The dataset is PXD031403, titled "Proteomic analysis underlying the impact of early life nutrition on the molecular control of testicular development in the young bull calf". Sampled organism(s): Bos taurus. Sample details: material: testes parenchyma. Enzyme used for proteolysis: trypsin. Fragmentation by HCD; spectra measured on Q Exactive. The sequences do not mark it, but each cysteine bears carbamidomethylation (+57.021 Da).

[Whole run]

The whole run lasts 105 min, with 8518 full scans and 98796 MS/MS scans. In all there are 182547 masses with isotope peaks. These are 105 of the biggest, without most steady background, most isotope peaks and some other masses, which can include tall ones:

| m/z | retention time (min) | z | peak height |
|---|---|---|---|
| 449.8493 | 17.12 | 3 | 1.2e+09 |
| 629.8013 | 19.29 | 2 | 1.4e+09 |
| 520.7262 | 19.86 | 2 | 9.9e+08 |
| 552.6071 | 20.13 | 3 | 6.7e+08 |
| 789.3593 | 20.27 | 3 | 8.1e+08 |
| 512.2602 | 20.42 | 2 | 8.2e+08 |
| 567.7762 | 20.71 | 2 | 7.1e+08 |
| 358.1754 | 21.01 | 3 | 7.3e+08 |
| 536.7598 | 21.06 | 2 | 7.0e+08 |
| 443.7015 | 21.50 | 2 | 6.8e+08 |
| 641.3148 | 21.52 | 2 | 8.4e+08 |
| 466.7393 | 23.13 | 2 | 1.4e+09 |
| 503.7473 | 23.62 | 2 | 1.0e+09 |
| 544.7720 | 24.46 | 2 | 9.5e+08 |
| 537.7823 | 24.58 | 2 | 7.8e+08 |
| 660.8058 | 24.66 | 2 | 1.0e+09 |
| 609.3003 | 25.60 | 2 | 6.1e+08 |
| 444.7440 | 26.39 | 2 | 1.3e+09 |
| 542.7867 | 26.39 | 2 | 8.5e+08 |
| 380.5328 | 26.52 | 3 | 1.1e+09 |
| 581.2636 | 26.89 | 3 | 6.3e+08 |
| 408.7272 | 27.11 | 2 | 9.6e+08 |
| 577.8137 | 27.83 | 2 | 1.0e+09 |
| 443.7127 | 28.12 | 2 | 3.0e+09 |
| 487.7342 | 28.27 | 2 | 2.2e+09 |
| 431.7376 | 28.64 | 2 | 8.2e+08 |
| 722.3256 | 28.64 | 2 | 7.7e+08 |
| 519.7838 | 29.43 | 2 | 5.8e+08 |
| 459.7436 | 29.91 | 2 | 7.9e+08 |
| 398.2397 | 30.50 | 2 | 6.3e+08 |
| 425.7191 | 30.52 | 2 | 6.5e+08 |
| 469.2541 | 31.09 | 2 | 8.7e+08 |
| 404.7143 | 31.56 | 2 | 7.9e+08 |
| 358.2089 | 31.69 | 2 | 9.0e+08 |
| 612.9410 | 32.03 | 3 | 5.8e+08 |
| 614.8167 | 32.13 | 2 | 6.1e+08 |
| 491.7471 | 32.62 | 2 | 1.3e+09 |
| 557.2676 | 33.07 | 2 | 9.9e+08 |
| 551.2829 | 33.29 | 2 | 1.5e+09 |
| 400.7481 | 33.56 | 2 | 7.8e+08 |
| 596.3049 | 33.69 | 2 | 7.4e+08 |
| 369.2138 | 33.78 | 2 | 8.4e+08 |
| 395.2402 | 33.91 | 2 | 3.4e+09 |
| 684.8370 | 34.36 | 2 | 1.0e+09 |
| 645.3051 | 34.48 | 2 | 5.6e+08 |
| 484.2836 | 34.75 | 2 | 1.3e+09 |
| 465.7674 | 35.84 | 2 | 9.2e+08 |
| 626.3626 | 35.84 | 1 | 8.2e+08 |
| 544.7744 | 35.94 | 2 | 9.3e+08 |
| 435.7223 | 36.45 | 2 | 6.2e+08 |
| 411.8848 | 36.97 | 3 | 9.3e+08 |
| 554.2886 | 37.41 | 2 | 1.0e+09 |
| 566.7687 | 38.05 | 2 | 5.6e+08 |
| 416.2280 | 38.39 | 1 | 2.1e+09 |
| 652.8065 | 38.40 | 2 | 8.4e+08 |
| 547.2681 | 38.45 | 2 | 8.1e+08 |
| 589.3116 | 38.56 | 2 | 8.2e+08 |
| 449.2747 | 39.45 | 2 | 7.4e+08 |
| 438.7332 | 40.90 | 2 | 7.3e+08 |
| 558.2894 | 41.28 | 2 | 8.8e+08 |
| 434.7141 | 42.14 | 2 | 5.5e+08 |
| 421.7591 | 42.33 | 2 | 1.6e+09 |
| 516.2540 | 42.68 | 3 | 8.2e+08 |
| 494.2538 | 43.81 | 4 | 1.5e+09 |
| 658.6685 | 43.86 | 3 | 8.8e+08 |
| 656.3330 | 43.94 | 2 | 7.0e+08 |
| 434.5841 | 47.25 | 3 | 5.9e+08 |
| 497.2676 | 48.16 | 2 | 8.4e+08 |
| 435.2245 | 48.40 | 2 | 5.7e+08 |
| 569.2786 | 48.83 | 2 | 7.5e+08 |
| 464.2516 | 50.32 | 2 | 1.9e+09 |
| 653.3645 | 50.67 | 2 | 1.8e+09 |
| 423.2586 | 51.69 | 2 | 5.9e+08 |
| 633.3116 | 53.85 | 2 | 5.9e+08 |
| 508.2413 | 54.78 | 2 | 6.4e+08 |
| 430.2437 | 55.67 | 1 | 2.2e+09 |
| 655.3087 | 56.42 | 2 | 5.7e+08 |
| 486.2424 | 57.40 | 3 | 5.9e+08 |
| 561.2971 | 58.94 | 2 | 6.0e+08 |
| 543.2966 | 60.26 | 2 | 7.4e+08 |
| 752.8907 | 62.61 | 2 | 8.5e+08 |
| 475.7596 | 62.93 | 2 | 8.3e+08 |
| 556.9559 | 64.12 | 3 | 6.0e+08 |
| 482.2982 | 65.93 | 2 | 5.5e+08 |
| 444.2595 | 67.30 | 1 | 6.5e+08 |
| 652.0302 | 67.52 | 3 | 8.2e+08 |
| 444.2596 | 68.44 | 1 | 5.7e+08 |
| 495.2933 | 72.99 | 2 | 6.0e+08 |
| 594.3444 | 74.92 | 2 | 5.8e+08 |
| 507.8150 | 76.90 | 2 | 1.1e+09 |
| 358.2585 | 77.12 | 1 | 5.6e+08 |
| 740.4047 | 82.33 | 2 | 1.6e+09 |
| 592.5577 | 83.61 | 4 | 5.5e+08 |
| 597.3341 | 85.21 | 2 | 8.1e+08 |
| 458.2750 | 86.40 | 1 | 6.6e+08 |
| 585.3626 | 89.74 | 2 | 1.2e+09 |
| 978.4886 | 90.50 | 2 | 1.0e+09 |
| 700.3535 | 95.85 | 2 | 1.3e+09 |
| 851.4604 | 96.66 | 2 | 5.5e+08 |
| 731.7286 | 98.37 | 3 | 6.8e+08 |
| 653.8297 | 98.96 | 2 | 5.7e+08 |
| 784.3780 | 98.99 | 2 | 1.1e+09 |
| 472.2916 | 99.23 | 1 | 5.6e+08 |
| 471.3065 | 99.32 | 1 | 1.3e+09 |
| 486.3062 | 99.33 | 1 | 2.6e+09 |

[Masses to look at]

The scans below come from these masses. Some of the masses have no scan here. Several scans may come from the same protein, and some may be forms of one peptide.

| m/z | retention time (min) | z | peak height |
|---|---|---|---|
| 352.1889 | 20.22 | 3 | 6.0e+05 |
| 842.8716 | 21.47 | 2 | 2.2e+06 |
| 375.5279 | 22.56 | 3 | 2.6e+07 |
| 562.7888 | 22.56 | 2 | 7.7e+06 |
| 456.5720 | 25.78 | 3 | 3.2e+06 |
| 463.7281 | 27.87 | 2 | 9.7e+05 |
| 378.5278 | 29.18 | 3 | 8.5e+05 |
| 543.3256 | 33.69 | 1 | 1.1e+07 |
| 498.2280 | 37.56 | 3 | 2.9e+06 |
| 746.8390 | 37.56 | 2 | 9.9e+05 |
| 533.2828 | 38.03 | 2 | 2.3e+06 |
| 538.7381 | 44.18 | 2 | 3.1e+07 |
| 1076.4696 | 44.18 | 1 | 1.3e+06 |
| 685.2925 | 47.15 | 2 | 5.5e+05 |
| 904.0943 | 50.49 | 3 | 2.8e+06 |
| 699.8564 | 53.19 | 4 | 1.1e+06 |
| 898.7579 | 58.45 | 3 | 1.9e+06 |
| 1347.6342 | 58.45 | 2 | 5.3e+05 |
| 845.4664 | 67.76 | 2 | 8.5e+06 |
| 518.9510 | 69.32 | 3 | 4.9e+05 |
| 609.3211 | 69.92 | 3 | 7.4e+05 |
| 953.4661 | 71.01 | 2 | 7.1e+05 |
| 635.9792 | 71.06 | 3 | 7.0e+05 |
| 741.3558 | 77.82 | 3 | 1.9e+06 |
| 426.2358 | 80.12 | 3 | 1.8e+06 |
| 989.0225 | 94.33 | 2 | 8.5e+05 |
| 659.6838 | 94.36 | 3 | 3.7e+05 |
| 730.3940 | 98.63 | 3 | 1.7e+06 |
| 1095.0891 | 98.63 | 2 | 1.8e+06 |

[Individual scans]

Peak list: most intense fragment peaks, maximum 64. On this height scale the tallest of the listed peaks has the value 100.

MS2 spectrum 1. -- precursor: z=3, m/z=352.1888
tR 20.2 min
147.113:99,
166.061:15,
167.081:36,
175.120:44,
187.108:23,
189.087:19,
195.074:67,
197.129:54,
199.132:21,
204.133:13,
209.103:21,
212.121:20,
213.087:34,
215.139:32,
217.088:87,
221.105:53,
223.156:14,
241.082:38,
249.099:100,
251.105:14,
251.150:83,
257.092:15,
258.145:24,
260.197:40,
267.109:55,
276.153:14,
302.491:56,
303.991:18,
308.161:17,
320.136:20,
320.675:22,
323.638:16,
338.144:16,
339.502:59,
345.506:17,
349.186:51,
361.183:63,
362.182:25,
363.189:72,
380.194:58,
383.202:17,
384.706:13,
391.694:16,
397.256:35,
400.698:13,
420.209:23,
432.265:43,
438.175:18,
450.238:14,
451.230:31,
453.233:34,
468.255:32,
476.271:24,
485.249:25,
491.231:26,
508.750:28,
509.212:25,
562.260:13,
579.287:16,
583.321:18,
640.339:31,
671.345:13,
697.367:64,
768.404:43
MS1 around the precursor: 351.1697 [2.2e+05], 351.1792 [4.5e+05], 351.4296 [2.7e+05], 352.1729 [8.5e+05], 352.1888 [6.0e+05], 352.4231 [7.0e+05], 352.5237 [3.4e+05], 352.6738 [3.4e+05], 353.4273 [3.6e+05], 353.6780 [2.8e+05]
Fragment assignments:
m/z 147.113: y1 +K
m/z 276.153: y2 +E
m/z 363.189: y3 +S
m/z 476.271: y4 +L
m/z 251.150: b2 +LH
m/z 380.194: b3 +E
m/z 451.230: b4 +A
m/z 579.287: b5 +Q
m/z 258.145: y2-H2O
m/z 362.182: b3-H2O
m/z 562.260: b5-NH3
m/z 223.156: a2
m/z 320.136: int(HEA-H2O)
m/z 338.144: int(HEA)
Interpretation: LHEAQLSEK (very high, 99%)
Source protein: Nuclear pore complex protein Nup155 (NUP155, A0A3Q1M9F3)

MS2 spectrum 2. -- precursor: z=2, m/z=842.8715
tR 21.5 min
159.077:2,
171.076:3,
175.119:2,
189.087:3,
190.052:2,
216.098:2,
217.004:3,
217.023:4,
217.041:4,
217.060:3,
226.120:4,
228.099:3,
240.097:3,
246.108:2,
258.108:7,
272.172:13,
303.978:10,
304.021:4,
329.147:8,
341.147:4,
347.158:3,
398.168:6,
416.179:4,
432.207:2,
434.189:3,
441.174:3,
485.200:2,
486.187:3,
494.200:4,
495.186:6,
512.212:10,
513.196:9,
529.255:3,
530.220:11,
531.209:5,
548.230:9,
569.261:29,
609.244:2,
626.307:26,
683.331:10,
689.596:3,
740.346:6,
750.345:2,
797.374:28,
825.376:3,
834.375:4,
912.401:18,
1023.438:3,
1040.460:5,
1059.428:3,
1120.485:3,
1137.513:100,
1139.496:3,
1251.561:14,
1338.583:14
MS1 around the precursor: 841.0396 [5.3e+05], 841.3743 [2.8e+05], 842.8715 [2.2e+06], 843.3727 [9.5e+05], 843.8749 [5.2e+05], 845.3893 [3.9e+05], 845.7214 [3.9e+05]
Fragment assignments:
m/z 175.119: y1 +R
m/z 272.172: y2 +P
m/z 432.207: y3 +C
m/z 529.255: y4 +P
m/z 626.307: y5 +P
m/z 683.331: y6 +G
m/z 740.346: y7 +G
m/z 797.374: y8 +G
m/z 912.401: y9 +D
m/z 1040.460: y10 +Q
m/z 1137.513: y11 +P
m/z 569.261: y11^2+
m/z 1251.561: y12 +N
m/z 1338.583: y13 +S
m/z 189.087: b2 +TS
m/z 347.158: b4 +SA
m/z 434.189: b5 +S
m/z 548.230: b6 +N
m/z 1059.428: b12
m/z 1023.438: y10-NH3
m/z 1120.485: y11-NH3
m/z 171.076: b2-H2O
m/z 258.108: b3-H2O
m/z 329.147: b4-H2O
m/z 416.179: b5-H2O
m/z 530.220: b6-H2O
m/z 531.209: b6-NH3
m/z 159.077: int(SA)
m/z 226.120: int(PQ)
m/z 228.099: int(SSA-H2O)
m/z 246.108: int(SSA)
m/z 341.147: int(PQD)
m/z 398.168: int(PQDG)
m/z 512.212: int(PQDGGG)
Interpretation: TSSASNPQDGGGPPCPR (very high, 99%)
Source protein: Paxillin (PXN, A0AAA9SQ71)

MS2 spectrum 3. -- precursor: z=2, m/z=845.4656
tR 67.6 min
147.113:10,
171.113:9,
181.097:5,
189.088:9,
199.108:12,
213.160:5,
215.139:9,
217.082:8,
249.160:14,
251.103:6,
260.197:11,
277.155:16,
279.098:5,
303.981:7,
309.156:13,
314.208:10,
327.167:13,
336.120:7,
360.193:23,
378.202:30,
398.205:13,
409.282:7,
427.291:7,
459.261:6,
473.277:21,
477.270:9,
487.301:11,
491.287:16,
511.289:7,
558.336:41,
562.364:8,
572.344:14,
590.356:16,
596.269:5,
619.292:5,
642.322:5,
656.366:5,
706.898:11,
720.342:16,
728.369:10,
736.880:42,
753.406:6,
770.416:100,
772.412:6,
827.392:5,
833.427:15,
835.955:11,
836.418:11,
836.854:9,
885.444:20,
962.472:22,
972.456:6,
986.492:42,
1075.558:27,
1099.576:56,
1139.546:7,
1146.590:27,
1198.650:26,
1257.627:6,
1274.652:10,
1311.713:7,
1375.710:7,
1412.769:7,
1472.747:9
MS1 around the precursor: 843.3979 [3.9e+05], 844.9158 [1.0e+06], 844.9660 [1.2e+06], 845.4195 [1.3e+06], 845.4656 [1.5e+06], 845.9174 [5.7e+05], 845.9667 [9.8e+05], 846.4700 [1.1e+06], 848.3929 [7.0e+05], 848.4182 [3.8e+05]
Fragment assignments:
m/z 147.113: y1 +K
m/z 487.301: y4 +PSR
m/z 558.336: y5 +A
m/z 770.416: y7 +PD
m/z 885.444: y8 +D
m/z 986.492: y9 +T
m/z 1099.576: y10 +L
m/z 1198.650: y11 +V
m/z 656.366: y12^2+ +L
m/z 1412.769: y13 +T
m/z 706.898: y13^2+
m/z 277.155: b2 +LY
m/z 378.202: b3 +T
m/z 491.287: b4 +L
m/z 590.356: b5 +V
m/z 360.193: b3-H2O
m/z 473.277: b4-H2O
m/z 572.344: b5-H2O
m/z 249.160: a2
m/z 562.364: a5
m/z 835.955: precursor-H2O^2+
m/z 213.160: int(LV)
m/z 215.139: int(TL)
m/z 314.208: int(TLV)
m/z 427.291: int(TLVL)
m/z 477.270: int(YTLV)
Interpretation: LYTLVLTDPDAPSRK with an M+1 precursor (high, 90%)
Source protein: Phosphatidylethanolamine-binding protein 1 (PEBP1, P13696)
Probable second peptide in the scan: SEPTQALELTEDDIK (2+, m/z 844.92): b2 217.082, y2 260.197, y5 619.292, y6 720.342, y7 833.427, y8 962.472, y9 1075.558, y10 1146.590, y11 1274.652, y13 1472.747

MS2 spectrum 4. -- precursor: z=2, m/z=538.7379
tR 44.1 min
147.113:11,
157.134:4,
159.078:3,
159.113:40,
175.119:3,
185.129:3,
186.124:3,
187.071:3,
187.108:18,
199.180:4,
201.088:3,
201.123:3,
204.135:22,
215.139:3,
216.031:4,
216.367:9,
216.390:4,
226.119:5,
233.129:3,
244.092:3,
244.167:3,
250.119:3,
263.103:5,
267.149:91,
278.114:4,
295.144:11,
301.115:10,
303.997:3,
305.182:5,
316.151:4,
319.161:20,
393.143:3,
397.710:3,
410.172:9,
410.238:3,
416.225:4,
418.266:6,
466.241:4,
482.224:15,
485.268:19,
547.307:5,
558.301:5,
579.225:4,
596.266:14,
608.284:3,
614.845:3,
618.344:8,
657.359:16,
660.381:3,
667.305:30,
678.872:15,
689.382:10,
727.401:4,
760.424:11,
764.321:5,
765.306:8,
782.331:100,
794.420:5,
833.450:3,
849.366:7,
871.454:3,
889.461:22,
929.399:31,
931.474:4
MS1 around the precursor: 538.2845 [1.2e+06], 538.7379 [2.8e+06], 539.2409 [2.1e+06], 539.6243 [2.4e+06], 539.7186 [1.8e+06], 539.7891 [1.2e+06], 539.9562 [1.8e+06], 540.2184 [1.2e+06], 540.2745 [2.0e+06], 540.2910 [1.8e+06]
Fragment assignments:
m/z 147.113: y1 +K
m/z 204.135: y2 +G
m/z 319.161: y3 +D
m/z 482.224: y4 +Y
m/z 596.266: y5 +N
m/z 667.305: y6 +A
m/z 782.331: y7 +D
m/z 929.399: y8 +F
m/z 295.144: b2 +FF
m/z 410.172: b3 +D
m/z 186.124: y2-H2O
m/z 187.108: y2-NH3
m/z 764.321: y7-H2O
m/z 765.306: y7-NH3
m/z 267.149: a2
m/z 159.078: int(DA-CO)
m/z 187.071: int(DA)
m/z 250.119: int(NY-CO)
m/z 263.103: int(FD)
m/z 278.114: int(NY)
m/z 301.115: int(DAN)
m/z 393.143: int(NYD)
Interpretation: FFDANYDGK (very high, 99%)
Source protein: Microtubule-associated protein RP/EB family member 1 (MAPRE1, Q3ZBD9)
Probable second peptide in the scan: SVEAAAELSAK (2+, m/z 538.28): y3 305.182, b3 316.151, y4 418.266, y5 547.307, y6 618.344, y7 689.382, y8 760.424, y9 889.461

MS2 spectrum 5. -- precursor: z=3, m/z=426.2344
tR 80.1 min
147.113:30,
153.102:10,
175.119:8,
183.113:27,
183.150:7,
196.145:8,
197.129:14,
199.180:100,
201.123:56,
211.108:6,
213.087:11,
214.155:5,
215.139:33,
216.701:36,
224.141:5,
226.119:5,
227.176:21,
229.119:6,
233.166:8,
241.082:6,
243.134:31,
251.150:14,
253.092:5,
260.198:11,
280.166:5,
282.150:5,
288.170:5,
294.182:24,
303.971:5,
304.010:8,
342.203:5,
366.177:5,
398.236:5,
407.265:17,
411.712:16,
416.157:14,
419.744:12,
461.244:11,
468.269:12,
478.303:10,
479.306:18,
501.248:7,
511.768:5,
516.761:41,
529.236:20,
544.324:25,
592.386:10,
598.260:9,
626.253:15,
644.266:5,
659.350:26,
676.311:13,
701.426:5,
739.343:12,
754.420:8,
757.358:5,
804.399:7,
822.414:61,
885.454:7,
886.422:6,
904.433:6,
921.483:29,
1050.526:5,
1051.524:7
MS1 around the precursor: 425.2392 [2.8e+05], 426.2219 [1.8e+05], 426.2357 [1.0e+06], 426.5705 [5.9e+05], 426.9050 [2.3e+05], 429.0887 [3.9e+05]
Fragment assignments:
m/z 147.113: y1 +K
m/z 294.182: y2 +F
m/z 407.265: y3 +L
m/z 544.324: y4 +H
m/z 659.350: y5 +D
m/z 822.414: y6 +Y
m/z 411.712: y6^2+
m/z 921.483: y7 +V
m/z 461.244: y7^2+
m/z 1050.526: y8 +E
m/z 227.176: b2 +LL
m/z 804.399: y6-H2O
m/z 516.761: y8-H2O^2+
m/z 199.180: a2
m/z 201.123: int(EV-CO)
m/z 211.108: int(EV-H2O)
m/z 215.139: int(LE-CO)
m/z 229.119: int(EV)
m/z 243.134: int(LE)
m/z 251.150: int(HL)
m/z 253.092: int(DH)
m/z 342.203: int(LEV)
m/z 366.177: int(DHL)
m/z 416.157: int(YDH)
m/z 529.236: int(YDHL)
m/z 1051.524: y8 M+1
Interpretation: LLEVYDHLFK (very high, 99%)
Source protein: Nuclear pore complex protein Nup155 (NUP155, A0A3Q1M9F3)

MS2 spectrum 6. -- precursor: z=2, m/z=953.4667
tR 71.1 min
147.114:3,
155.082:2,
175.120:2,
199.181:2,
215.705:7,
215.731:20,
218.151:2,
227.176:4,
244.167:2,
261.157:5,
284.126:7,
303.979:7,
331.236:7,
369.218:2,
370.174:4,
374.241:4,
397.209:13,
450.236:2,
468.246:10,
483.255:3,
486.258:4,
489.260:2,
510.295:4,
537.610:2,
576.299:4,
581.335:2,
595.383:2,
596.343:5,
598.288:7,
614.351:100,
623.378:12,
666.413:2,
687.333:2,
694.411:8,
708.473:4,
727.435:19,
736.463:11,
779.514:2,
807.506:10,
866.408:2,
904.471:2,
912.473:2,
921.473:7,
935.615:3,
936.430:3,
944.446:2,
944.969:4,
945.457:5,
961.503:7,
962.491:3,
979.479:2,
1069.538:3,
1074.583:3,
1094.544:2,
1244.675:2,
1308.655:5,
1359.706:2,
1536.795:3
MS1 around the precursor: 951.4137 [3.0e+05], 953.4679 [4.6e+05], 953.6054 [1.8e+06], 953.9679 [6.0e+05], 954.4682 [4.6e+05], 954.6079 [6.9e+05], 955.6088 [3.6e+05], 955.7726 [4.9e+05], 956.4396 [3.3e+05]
Fragment assignments:
m/z 147.114: y1 +K
m/z 261.157: y2 +N
m/z 374.241: y3 +L
m/z 489.260: y4 +D
m/z 576.299: y5 +S
m/z 904.471: y8 +SLQ
m/z 961.503: y9 +G
m/z 1074.583: y10 +L
m/z 1308.655: y12 +SM(ox)
m/z 155.082: b2 +PG
m/z 370.174: b4 +SQ
m/z 483.255: b5 +L
m/z 598.288: b6 +D
m/z 687.333: y6-NH3
m/z 921.473: precursor-CH4SO^2+
m/z 944.446: precursor-H2O^2+
m/z 944.969: precursor-NH3^2+
Interpretation: PGSQLDSM(ox)LGSLQSDLNK (very high, 99%)
Source protein: Paxillin (PXN, A0AAA9SQ71)

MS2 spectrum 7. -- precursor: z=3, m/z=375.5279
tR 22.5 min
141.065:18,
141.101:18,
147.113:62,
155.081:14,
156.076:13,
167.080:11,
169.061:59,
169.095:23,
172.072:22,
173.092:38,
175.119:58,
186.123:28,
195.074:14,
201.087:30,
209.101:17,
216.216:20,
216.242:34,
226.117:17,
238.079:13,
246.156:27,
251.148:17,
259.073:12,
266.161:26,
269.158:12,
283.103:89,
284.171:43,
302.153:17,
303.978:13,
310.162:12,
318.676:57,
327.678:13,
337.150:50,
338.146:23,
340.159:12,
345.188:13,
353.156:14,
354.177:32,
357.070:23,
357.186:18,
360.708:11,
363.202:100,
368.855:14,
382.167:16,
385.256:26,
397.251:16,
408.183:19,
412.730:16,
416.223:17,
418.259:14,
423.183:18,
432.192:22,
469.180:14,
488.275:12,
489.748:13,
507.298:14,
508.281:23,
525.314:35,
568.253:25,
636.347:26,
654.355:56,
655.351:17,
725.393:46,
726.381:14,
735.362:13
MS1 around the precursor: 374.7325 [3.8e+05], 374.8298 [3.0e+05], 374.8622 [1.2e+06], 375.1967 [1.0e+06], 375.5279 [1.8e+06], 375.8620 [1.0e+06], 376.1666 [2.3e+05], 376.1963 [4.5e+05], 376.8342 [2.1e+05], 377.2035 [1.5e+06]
Fragment assignments:
m/z 147.113: y1 +K
m/z 284.171: y2 +H
m/z 397.251: y3 +L
m/z 525.314: y4 +Q
m/z 654.355: y5 +E
m/z 327.678: y5^2+
m/z 725.393: y6 +A
m/z 363.202: y6^2+
m/z 412.730: y7^2+ +V
m/z 266.161: y2-H2O
m/z 508.281: y4-NH3
m/z 636.347: y5-H2O
m/z 318.676: y5-H2O^2+
m/z 489.748: y9-NH3^2+
m/z 169.061: b2-H2O
m/z 283.103: b3-H2O
m/z 382.167: b4-H2O
m/z 172.072: int(GN)
m/z 173.092: int(AE-CO)
m/z 201.087: int(AE)
m/z 251.148: int(LH)
Interpretation: EGNVAEQLHK (very high, 99%)
Source protein: Prostaglandin reductase 2 (PTGR2, Q32L99)

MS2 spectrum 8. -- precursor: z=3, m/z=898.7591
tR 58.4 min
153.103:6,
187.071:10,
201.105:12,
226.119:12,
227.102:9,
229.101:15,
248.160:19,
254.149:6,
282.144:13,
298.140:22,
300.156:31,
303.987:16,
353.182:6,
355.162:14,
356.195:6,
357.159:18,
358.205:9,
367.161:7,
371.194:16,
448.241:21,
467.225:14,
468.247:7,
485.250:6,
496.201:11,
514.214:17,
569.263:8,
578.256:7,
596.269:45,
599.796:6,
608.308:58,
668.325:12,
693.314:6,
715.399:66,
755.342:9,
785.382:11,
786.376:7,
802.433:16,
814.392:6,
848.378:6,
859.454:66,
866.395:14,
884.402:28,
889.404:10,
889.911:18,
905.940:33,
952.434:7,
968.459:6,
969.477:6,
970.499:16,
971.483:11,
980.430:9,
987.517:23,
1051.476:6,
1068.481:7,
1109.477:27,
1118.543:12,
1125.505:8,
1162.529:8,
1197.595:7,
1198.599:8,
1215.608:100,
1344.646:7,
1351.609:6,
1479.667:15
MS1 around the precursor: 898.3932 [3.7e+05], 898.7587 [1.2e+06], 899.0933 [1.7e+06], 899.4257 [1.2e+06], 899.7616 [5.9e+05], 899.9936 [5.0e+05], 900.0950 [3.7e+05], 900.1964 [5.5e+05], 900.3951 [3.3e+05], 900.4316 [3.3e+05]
Fragment assignments:
m/z 248.160: y2 +TK
m/z 448.241: y4 +AE
m/z 715.399: y7 +PGL
m/z 358.205: y7^2+
m/z 802.433: y8 +S
m/z 859.454: y9 +G
m/z 987.517: y10 +Q
m/z 1118.543: y11 +M
m/z 1215.608: y12 +P
m/z 608.308: y12^2+
m/z 1344.646: y13 +E
m/z 785.382: y15^2+ +PQ
m/z 905.940: y18^2+ +PSG
m/z 1162.529: y23^2+
m/z 187.071: b2 +EG
m/z 300.156: b3 +L
m/z 371.194: b4 +A
m/z 468.247: b5 +P
m/z 668.325: b7 +EA
m/z 884.402: b9 +SE
m/z 1068.481: b11 +PS
m/z 1125.505: b12 +G
m/z 1479.667: b15 +PQE
m/z 970.499: y10-NH3
m/z 485.250: y10-H2O^2+
m/z 1197.595: y12-H2O
m/z 599.796: y12-NH3^2+
m/z 282.144: b3-H2O
m/z 353.182: b4-H2O
m/z 866.395: b9-H2O
m/z 201.105: int(PM-CO)
m/z 226.119: int(PQ)
m/z 227.102: int(PE)
m/z 229.101: int(PM)
m/z 298.140: int(APE)
m/z 355.162: int(PQE)
m/z 357.159: int(PMQ)
m/z 467.225: int(PSGPQ)
m/z 514.214: int(PEASE)
m/z 596.269: int(PSGPQE)
m/z 1198.599: y12-H2O M+1
Interpretation: EGLAPEASEPSGPQEPMQGSPGLAETK (very high, 99%)
Source protein: Lymphocyte specific protein 1 (LSP1, A0AAA9S939)

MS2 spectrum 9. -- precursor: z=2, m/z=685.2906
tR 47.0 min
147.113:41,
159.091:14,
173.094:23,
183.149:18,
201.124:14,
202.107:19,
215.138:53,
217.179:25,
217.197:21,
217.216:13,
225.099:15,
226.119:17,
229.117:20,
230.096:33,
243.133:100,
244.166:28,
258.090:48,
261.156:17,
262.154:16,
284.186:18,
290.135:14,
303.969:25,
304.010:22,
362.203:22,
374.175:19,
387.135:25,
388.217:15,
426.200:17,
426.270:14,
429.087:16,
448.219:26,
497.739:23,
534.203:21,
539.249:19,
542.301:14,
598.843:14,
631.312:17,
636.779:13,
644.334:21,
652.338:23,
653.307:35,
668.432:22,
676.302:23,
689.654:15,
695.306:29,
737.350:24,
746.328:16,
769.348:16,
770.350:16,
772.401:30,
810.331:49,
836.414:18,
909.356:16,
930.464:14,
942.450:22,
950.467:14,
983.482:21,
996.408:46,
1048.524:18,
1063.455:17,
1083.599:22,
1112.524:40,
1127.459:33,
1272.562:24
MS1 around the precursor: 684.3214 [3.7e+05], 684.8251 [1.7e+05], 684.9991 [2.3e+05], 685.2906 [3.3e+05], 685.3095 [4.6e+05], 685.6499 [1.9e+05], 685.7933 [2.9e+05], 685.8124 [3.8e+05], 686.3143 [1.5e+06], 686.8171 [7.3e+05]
Fragment assignments:
m/z 147.113: y1 +K
m/z 695.306: y6
m/z 810.331: y7 +D
m/z 996.408: y8 +W
m/z 1127.459: y9 +M
m/z 243.133: b2 +IE
m/z 374.175: b3 +M
m/z 909.356: b7
m/z 746.328: y7-CH4SO
m/z 1063.455: y9-CH4SO
m/z 215.138: a2
m/z 159.091: imm(W)
Interpretation: IEMWDSM(ox)QEGK (very high, 99%)
Source protein: Selenoprotein S (SELENOS, Q2KI76)

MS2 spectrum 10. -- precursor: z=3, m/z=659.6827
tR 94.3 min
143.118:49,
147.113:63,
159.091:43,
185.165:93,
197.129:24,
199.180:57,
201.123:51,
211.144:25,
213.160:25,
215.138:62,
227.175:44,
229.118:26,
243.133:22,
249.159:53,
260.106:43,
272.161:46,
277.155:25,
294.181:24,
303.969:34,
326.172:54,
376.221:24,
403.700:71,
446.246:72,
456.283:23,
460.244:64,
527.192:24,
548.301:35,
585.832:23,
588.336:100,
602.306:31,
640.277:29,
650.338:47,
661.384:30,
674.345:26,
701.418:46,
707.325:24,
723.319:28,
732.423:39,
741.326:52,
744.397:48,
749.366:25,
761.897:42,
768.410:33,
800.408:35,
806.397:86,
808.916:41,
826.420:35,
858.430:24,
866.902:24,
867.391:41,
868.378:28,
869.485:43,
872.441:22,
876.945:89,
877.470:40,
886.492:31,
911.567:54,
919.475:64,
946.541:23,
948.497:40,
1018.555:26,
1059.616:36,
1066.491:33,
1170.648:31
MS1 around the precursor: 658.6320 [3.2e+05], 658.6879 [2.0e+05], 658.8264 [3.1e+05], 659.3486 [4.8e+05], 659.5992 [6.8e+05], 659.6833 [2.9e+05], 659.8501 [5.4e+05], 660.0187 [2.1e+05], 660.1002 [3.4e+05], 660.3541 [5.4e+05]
Fragment assignments:
m/z 147.113: y1 +K
m/z 588.336: y6
m/z 701.418: y7 +L
m/z 911.567: y9 +PL
m/z 456.283: y9^2+
m/z 527.192: b4
m/z 640.277: b5 +I
m/z 741.326: b6 +T
m/z 1066.491: b9 +PLD
m/z 723.319: b6-H2O
Interpretation: (ac)-M(ox)EHAITPLDPLLPSGSLK (high, 90%)
Source protein: Thiamine pyrophosphokinase 1 (TPK1, Q5E9T4)

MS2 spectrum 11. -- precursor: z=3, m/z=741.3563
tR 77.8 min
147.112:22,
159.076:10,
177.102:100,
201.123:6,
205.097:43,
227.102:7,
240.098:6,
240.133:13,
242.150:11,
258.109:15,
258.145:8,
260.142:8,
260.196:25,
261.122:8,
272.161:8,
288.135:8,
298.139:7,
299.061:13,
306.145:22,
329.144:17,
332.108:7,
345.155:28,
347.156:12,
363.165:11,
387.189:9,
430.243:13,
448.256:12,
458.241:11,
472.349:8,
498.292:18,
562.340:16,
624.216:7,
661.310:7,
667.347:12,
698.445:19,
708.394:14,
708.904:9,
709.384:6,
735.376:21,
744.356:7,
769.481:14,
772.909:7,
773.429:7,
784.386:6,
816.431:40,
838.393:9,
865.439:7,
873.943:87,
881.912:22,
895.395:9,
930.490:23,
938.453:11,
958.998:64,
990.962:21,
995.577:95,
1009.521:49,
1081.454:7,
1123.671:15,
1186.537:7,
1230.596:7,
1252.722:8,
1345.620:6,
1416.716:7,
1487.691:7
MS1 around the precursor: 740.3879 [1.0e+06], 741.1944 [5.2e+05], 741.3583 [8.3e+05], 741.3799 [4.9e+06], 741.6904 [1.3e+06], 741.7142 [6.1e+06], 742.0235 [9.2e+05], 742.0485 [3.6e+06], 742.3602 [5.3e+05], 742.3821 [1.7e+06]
Fragment assignments:
m/z 147.112: y1 +K
m/z 784.386: y6
m/z 1230.596: y10
m/z 1345.620: y11 +D
m/z 1487.691: y13 +AA
m/z 744.356: y13^2+
m/z 838.393: y15^2+ +ST
m/z 881.912: y16^2+ +S
m/z 938.453: y17^2+ +I
m/z 347.156: b4
m/z 258.145: y2-H2O
m/z 387.189: y3-H2O
m/z 258.109: b3-H2O
m/z 329.144: b4-H2O
Interpretation: SSTAISSTAADGEFLHELEEK (high, 90%)
Source protein: Nuclear pore complex protein Nup155 (NUP155, A0A3Q1M9F3)

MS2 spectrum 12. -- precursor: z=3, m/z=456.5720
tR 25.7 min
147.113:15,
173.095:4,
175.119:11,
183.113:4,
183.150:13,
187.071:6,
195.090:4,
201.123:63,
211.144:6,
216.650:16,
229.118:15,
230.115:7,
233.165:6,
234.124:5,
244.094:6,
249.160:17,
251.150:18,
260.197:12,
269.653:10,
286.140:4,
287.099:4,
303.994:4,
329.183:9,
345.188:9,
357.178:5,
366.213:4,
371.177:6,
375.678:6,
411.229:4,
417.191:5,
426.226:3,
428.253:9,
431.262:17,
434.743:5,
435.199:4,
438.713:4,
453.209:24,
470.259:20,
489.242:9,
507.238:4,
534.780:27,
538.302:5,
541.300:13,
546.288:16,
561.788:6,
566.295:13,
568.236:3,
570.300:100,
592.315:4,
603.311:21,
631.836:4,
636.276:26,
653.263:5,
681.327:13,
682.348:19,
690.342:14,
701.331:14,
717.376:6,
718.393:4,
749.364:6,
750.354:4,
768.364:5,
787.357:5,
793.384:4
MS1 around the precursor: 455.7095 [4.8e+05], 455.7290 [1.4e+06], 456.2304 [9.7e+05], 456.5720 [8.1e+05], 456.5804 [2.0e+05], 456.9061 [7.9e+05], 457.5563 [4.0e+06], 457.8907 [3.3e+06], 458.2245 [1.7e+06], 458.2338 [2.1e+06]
Fragment assignments:
m/z 175.119: y1 +R
m/z 366.213: y6^2+
m/z 434.743: y7^2+ +H
m/z 470.259: y8^2+ +A
m/z 534.780: y9^2+ +E
m/z 570.300: y10^2+ +A
m/z 229.118: b2 +DL
m/z 426.226: y7-NH3^2+
m/z 561.788: y10-NH3^2+
m/z 453.209: b8-NH3^2+
m/z 201.123: a2
Interpretation: DLAEAHREALSR (very high, 99%)
Source protein: 26S proteasome non-ATPase regulatory subunit 9 (PSMD9, Q3SZ19)

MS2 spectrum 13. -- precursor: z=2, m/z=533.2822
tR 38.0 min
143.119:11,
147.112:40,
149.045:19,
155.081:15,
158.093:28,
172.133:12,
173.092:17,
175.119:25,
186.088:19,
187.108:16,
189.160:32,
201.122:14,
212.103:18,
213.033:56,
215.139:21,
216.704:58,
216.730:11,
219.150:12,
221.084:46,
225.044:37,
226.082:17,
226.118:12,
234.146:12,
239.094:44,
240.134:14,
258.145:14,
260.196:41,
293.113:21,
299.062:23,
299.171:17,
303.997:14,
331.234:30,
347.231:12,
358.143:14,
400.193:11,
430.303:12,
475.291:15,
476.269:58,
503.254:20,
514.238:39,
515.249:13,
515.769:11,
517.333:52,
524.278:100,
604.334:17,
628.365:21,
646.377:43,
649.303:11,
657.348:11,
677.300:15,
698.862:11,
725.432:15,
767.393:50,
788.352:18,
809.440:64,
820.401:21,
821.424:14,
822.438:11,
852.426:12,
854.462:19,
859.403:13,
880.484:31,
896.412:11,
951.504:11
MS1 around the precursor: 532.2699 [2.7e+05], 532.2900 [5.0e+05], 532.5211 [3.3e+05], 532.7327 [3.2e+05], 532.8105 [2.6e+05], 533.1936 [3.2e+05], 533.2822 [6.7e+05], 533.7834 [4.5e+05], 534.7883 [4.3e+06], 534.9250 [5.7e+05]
Fragment assignments:
m/z 147.112: y1 +K
m/z 260.196: y2 +L
m/z 475.291: y4 +SQ
m/z 604.334: y5 +E
m/z 767.393: y6 +Y
m/z 880.484: y7 +L
m/z 951.504: y8 +A
m/z 476.269: y8^2+
m/z 186.088: b2 +NA
m/z 299.171: b3 +L
m/z 788.352: b7-H2O
m/z 158.093: a2
m/z 524.278: precursor-H2O^2+
Interpretation: NALYESQLK (very high, 99%)
Source protein: Transmembrane protein 181 (TMEM181, A0AAA9TD35)

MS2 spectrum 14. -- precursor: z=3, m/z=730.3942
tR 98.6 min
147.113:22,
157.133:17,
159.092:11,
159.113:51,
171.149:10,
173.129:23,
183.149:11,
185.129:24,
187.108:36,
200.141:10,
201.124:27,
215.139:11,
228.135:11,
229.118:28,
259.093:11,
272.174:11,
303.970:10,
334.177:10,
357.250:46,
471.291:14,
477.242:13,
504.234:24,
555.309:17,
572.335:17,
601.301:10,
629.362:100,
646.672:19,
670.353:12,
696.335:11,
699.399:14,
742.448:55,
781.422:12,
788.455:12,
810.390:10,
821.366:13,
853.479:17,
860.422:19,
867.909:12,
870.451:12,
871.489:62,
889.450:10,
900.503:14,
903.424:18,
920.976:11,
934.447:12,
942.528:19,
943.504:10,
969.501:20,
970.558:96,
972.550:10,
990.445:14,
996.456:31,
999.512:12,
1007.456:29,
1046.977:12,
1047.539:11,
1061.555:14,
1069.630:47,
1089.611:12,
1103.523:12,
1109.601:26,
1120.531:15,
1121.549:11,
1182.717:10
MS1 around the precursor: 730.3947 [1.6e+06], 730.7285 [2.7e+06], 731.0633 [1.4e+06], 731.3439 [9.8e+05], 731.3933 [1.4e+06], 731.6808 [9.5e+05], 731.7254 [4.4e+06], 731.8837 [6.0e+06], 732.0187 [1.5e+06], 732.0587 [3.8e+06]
Fragment assignments:
m/z 147.113: y1 +K
m/z 357.250: y3 +PL
m/z 471.291: y4 +N
m/z 572.335: y5 +T
m/z 629.362: y6 +G
m/z 742.448: y7 +L
m/z 871.489: y8 +E
m/z 970.558: y9 +V
m/z 1069.630: y10 +V
m/z 1182.717: y11 +I
m/z 187.108: b2 +SV
m/z 334.177: b3 +F
m/z 860.422: b8
m/z 1007.456: b9 +M(ox)
m/z 1120.531: b10 +I
m/z 555.309: y5-NH3
m/z 853.479: y8-H2O
m/z 601.301: b6-NH3
m/z 990.445: b9-NH3
m/z 1103.523: b10-NH3
m/z 159.113: a2
m/z 200.141: int(LN-CO)
m/z 201.124: int(VE-CO)
m/z 228.135: int(LN)
m/z 229.118: int(VE)
Interpretation: SVFNGLNQM(ox)IVVELGTNPLK (very high, 99%)
Source protein: Decorin (DCN, P21793)

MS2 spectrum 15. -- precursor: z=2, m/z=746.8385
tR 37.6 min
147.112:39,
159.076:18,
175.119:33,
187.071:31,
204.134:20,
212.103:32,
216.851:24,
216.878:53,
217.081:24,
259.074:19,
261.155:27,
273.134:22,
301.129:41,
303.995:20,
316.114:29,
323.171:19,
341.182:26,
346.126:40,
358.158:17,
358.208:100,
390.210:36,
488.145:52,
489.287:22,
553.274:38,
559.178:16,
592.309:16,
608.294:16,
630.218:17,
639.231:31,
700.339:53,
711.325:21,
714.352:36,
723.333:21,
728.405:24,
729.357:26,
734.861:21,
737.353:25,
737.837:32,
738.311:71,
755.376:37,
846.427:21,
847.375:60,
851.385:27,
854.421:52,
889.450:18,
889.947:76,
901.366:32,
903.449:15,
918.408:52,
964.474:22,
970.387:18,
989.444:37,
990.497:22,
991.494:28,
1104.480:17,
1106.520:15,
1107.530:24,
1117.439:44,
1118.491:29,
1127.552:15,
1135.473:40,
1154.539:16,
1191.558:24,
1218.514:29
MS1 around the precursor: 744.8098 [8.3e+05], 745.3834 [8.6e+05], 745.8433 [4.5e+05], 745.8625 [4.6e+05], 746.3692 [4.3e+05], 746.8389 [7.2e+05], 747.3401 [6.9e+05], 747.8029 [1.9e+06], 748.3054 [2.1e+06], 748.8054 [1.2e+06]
Fragment assignments:
m/z 147.112: y1 +K
m/z 261.155: y2 +N
m/z 358.208: y3 +P
m/z 592.309: y5 +SF
m/z 755.376: y6 +Y
m/z 991.494: y8 +HV
m/z 1106.520: y9 +D
m/z 711.325: y12^2+ +GEE
m/z 639.231: b6
m/z 738.311: b7 +V
m/z 901.366: b8 +Y
m/z 1135.473: b10 +SF
m/z 341.182: y3-NH3
m/z 737.353: y6-H2O
m/z 970.387: b9-H2O
m/z 1117.439: b10-H2O
m/z 737.837: precursor-H2O^2+
m/z 316.114: int(GEE)
Interpretation: AGEEDHVYSFPNK (very high, 99%)
Source protein: Paxillin (PXN, A0AAA9SQ71)

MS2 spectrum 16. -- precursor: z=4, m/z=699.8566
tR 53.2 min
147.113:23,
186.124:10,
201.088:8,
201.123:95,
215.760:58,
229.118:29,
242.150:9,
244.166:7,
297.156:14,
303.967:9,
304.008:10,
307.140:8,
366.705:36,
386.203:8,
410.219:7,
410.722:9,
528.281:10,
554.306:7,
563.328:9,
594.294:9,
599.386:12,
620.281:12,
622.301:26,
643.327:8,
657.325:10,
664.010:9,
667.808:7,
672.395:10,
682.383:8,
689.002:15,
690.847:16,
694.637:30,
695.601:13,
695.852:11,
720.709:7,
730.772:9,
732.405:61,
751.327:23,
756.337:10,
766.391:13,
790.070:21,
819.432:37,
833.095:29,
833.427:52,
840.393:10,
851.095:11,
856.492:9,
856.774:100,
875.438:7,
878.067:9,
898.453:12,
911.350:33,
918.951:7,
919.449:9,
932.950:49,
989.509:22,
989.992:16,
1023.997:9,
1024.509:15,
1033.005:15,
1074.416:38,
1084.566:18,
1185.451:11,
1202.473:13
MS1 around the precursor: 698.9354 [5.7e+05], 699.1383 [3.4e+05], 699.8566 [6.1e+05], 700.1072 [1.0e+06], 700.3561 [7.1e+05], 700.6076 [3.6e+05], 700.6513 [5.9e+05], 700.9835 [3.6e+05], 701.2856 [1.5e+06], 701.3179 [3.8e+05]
Fragment assignments:
m/z 147.113: y1 +K
m/z 732.405: y7
m/z 366.705: y7^2+
m/z 819.432: y8 +S
m/z 410.219: y8^2+
m/z 720.709: y20^3+
m/z 766.391: y21^3+ +H
m/z 790.070: y22^3+ +A
m/z 833.095: y23^3+ +E
m/z 856.774: y24^3+ +A
m/z 229.118: b2 +DL
m/z 840.393: b15^2+
m/z 932.950: b17^2+ +QG
m/z 622.301: b17^3+
m/z 989.509: b18^2+ +L
m/z 1033.005: b19^2+ +S
m/z 689.002: b19^3+
m/z 1023.997: b19-H2O^2+
m/z 1024.509: b19-NH3^2+
m/z 201.123: a2
m/z 695.601: precursor-NH3^4+
m/z 201.088: int(AE)
m/z 297.156: int(PAQ)
m/z 386.203: int(SQGL)
m/z 695.852: precursor-NH3^4+ M+1
m/z 833.427: y23^3+ M+1
Interpretation: DLAEAHREALSRDQSQGLSPAQAFAK (high, 90%)
Source protein: 26S proteasome non-ATPase regulatory subunit 9 (PSMD9, Q3SZ19)

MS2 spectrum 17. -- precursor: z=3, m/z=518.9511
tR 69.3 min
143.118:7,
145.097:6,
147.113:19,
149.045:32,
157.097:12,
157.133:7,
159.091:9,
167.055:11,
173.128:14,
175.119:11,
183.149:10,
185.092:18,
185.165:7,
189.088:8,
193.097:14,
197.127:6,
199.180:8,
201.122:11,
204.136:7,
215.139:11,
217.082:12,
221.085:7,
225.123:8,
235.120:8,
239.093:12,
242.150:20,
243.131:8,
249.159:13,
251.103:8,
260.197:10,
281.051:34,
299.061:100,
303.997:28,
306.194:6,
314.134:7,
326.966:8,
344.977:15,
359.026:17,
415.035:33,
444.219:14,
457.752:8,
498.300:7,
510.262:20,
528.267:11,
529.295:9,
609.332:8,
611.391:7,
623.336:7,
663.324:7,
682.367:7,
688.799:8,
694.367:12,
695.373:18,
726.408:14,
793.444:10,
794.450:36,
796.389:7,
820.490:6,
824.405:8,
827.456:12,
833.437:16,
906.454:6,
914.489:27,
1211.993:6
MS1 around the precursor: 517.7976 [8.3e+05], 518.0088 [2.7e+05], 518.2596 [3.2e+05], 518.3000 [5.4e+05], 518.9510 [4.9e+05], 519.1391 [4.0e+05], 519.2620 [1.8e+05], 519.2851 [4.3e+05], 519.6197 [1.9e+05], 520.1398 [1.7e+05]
Fragment assignments:
m/z 147.113: y1 +K
m/z 260.197: y2 +I
m/z 498.300: y4 +HT
m/z 611.391: y5 +L
m/z 306.194: y5^2+
m/z 726.408: y6 +D
m/z 827.456: y7 +T
m/z 914.489: y8 +S
m/z 457.752: y8^2+
m/z 185.092: b2 +PS
m/z 528.267: b5 +IET
m/z 510.262: b5-H2O
m/z 623.336: b6-H2O
m/z 157.097: a2
Interpretation: PSIETLSTDLHTIK (very high, 99%)
Source protein: ArfGAP with SH3 domain, ankyrin repeat and PH domain 2 (ASAP2, F1MKZ2)

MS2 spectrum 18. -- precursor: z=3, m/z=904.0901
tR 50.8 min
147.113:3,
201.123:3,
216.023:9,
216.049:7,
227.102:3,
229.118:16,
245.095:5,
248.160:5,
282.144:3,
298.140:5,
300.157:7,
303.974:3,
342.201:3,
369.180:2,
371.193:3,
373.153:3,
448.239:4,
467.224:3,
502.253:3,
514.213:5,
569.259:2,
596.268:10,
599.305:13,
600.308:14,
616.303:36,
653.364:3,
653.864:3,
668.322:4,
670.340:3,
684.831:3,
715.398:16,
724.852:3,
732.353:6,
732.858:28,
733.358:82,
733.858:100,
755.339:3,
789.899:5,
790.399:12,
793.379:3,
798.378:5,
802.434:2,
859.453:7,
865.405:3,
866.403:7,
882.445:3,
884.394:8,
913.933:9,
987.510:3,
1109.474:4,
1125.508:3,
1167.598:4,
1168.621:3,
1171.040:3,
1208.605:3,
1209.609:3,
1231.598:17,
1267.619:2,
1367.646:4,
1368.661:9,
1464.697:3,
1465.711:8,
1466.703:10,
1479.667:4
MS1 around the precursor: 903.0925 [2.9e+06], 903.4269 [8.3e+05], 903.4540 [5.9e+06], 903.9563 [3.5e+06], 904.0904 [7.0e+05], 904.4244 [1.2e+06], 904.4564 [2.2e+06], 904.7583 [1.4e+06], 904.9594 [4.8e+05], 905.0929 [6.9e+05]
Relative to scan 8, the neutral mass is about 15.99 Da heavier. The peaks in common include that scan's b12, b15, y2, y4, y7, y8, y9 and y10. Shifted by that mass, divided by the ion's charge: that scan's y12 to 1231.598, y12^2+ to 616.303, y15^2+ to 793.379, y18^2+ to 913.933.
Fragment assignments:
m/z 147.113: y1 +K
m/z 248.160: y2 +T
m/z 448.239: y4 +AE
m/z 715.398: y7 +PGL
m/z 802.434: y8 +S
m/z 859.453: y9 +G
m/z 987.510: y10 +Q
m/z 1231.598: y12 +PM(ox)
m/z 616.303: y12^2+
m/z 793.379: y15^2+ +PQE
m/z 865.405: y17^2+ +SG
m/z 913.933: y18^2+ +P
m/z 300.157: b3 +EGL
m/z 371.193: b4 +A
m/z 668.322: b7 +PEA
m/z 884.394: b9 +SE
m/z 1125.508: b12 +PSG
m/z 1479.667: b15 +PQE
m/z 1167.598: y12-CH4SO
m/z 282.144: b3-H2O
m/z 298.140: int(APE)
m/z 369.180: int(APEA)
m/z 373.153: int(PM(ox)Q)
m/z 467.224: int(PSGPQ)
m/z 514.213: int(PEASE)
m/z 596.268: int(PSGPQE)
Interpretation: EGLAPEASEPSGPQEPM(ox)QGSPGLAETK (very high, 99%)
Source protein: Lymphocyte specific protein 1 (LSP1, A0AAA9S939)

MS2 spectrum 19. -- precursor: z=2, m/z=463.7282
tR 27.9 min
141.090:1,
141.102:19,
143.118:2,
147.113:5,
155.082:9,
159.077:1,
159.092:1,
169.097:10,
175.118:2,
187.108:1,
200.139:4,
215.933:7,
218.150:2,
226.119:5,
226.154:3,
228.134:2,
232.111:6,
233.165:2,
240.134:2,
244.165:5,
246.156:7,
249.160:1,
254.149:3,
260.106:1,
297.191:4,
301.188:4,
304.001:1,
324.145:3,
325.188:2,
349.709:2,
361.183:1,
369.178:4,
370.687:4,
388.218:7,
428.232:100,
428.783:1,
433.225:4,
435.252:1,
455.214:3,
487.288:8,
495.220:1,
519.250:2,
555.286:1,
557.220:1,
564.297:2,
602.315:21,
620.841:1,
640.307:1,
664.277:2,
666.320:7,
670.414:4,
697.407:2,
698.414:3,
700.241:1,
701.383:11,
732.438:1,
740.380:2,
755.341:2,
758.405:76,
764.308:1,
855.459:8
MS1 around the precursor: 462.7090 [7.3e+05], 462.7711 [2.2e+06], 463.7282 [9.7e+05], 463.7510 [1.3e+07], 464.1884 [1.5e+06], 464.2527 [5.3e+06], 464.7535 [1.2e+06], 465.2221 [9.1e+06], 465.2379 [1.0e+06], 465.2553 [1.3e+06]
Fragment assignments:
m/z 175.118: y1 +R
m/z 246.156: y2 +A
m/z 361.183: y3 +D
m/z 370.687: y6^2+ +HEL
m/z 324.145: b2 +WH
m/z 455.214: precursor-NH3^2+
m/z 159.092: imm(W)
Interpretation: WHELDAR (high, 90%)
Source protein: EMILIN-2 (EMILIN2, A0A3Q1LL18)
Probable second peptide in the scan: APGVDVSGPK (2+, m/z 463.75): y1 147.113, b2 169.097, b3 226.119, y2 244.165, y3 301.188, b4 325.188, y4 388.218, y5 487.288, y6 602.315, y7 701.383, y8 758.405, y9 855.459

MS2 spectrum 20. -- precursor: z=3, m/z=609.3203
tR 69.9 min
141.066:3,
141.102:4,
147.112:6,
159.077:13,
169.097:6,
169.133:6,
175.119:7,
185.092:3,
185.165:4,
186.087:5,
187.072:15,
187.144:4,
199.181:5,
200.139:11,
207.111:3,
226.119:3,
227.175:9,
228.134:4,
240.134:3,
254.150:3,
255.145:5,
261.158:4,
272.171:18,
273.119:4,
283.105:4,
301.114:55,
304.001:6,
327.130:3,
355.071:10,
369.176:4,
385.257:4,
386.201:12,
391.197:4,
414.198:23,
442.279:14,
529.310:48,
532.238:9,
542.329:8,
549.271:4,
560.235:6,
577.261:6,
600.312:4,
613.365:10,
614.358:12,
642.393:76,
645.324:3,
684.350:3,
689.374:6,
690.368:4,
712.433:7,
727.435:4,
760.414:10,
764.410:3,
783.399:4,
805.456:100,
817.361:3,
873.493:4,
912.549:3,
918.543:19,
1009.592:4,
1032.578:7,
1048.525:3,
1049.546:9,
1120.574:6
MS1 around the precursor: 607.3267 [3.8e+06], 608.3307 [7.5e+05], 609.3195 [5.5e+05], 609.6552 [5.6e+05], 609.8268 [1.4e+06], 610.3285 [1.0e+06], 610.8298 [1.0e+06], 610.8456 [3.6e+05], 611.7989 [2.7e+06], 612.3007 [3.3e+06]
Fragment assignments:
m/z 147.112: y1 +K
m/z 261.158: y2 +N
m/z 542.329: y5 +PAL
m/z 613.365: y6 +A
m/z 712.433: y7 +V
m/z 912.549: y9 +SL
m/z 186.087: b2 +QG
Interpretation: QGQETAMAPSLVAPALNK (moderate, 75%)
Source protein: Microtubule-associated protein RP/EB family member 1 (MAPRE1, Q3ZBD9), if the peptide is right

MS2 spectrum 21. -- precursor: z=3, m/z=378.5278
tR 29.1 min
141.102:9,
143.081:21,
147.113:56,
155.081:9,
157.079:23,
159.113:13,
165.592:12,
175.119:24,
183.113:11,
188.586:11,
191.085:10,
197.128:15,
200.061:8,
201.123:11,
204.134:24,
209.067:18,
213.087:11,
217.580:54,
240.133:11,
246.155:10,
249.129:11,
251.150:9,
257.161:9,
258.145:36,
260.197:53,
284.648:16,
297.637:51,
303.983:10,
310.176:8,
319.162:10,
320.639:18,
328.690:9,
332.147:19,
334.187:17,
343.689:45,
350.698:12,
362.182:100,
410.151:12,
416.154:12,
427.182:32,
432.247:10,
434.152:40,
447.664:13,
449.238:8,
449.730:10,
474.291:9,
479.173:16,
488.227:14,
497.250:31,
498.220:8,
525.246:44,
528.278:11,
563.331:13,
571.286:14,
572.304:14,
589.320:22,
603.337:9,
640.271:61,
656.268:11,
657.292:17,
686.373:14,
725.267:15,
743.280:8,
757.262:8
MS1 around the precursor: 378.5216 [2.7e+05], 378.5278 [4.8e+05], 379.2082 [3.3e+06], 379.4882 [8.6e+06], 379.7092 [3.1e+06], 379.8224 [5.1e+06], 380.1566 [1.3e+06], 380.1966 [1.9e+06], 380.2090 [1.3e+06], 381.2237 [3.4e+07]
Fragment assignments:
m/z 147.113: y1 +K
m/z 204.134: y2 +G
m/z 319.162: y3 +D
m/z 432.247: y4 +L
m/z 157.079: b3-H2O^2+
Interpretation: SDKLEELDGK (high, 90%)
Source protein: EMILIN-2 (EMILIN2, A0A3Q1LL18)
Probable second peptide in the scan: APDVDIK (2+, m/z 379.21): y2 260.197, y4 474.291, b5 498.220, y5 589.320, y6 686.373

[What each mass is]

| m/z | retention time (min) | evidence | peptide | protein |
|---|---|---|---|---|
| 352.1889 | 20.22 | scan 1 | LHEAQLSEK | NUP155 |
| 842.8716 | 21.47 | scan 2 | TSSASNPQDGGGPPCPR | PXN |
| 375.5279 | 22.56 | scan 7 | EGNVAEQLHK | PTGR2 |
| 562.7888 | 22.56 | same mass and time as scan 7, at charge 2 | EGNVAEQLHK | PTGR2 |
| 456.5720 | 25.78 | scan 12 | DLAEAHREALSR | PSMD9 |
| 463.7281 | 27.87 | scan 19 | WHELDAR | EMILIN2 |
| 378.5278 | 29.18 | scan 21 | SDKLEELDGK | EMILIN2 |
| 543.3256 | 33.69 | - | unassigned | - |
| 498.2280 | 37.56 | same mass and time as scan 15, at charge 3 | AGEEDHVYSFPNK | PXN |
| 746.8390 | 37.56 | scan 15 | AGEEDHVYSFPNK | PXN |
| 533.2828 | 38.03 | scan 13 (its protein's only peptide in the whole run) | NALYESQLK | TMEM181 (rests on one peptide) |
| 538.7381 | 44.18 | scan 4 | FFDANYDGK | MAPRE1 |
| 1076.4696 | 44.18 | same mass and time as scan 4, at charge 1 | FFDANYDGK | MAPRE1 |
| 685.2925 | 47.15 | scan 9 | IEMWDSM(ox)QEGK | SELENOS |
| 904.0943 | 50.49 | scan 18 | EGLAPEASEPSGPQEPM(ox)QGSPGLAETK | LSP1 |
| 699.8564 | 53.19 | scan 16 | DLAEAHREALSRDQSQGLSPAQAFAK | PSMD9 |
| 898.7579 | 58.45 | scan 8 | EGLAPEASEPSGPQEPMQGSPGLAETK | LSP1 |
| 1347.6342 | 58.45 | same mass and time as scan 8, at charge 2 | EGLAPEASEPSGPQEPMQGSPGLAETK | LSP1 |
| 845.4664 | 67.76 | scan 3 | LYTLVLTDPDAPSRK with an M+1 precursor | PEBP1 |
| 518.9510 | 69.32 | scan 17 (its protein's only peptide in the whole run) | PSIETLSTDLHTIK | ASAP2 (rests on one peptide) |
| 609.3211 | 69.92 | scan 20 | QGQETAMAPSLVAPALNK (uncertain) | MAPRE1, if the peptide is right |
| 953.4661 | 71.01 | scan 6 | PGSQLDSM(ox)LGSLQSDLNK | PXN |
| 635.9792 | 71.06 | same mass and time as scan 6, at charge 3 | PGSQLDSM(ox)LGSLQSDLNK | PXN |
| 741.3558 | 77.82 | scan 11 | SSTAISSTAADGEFLHELEEK | NUP155 |
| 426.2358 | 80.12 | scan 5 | LLEVYDHLFK | NUP155 |
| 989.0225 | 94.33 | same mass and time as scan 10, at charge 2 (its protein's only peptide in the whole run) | (ac)-M(ox)EHAITPLDPLLPSGSLK | TPK1 (rests on one peptide) |
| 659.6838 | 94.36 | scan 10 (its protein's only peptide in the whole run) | (ac)-M(ox)EHAITPLDPLLPSGSLK | TPK1 (rests on one peptide) |
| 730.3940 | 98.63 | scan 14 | SVFNGLNQM(ox)IVVELGTNPLK | DCN |
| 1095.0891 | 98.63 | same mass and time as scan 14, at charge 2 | SVFNGLNQM(ox)IVVELGTNPLK | DCN |

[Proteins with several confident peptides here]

- Scans 1, 5 and 11: 3 peptides of Nuclear pore complex protein Nup155 (NUP155, A0A3Q1M9F3). These scans cover residues 825-833, 1185-1205 and 1357-1366 of its 1449 residues.
- Scans 2, 6 and 15: 3 peptides of Paxillin (PXN, A0AAA9SQ71). These scans cover residues 93-122 and 805-822 of its 1066 residues.
- Scans 12 and 16: 2 peptides of 26S proteasome non-ATPase regulatory subunit 9 (PSMD9, Q3SZ19). These scans cover residues 111-136 of its 221 residues.
- Scans 19 and 21: 2 peptides of EMILIN-2 (EMILIN2, A0A3Q1LL18). These scans cover residues 283-292 and 456-462 of its 1077 residues.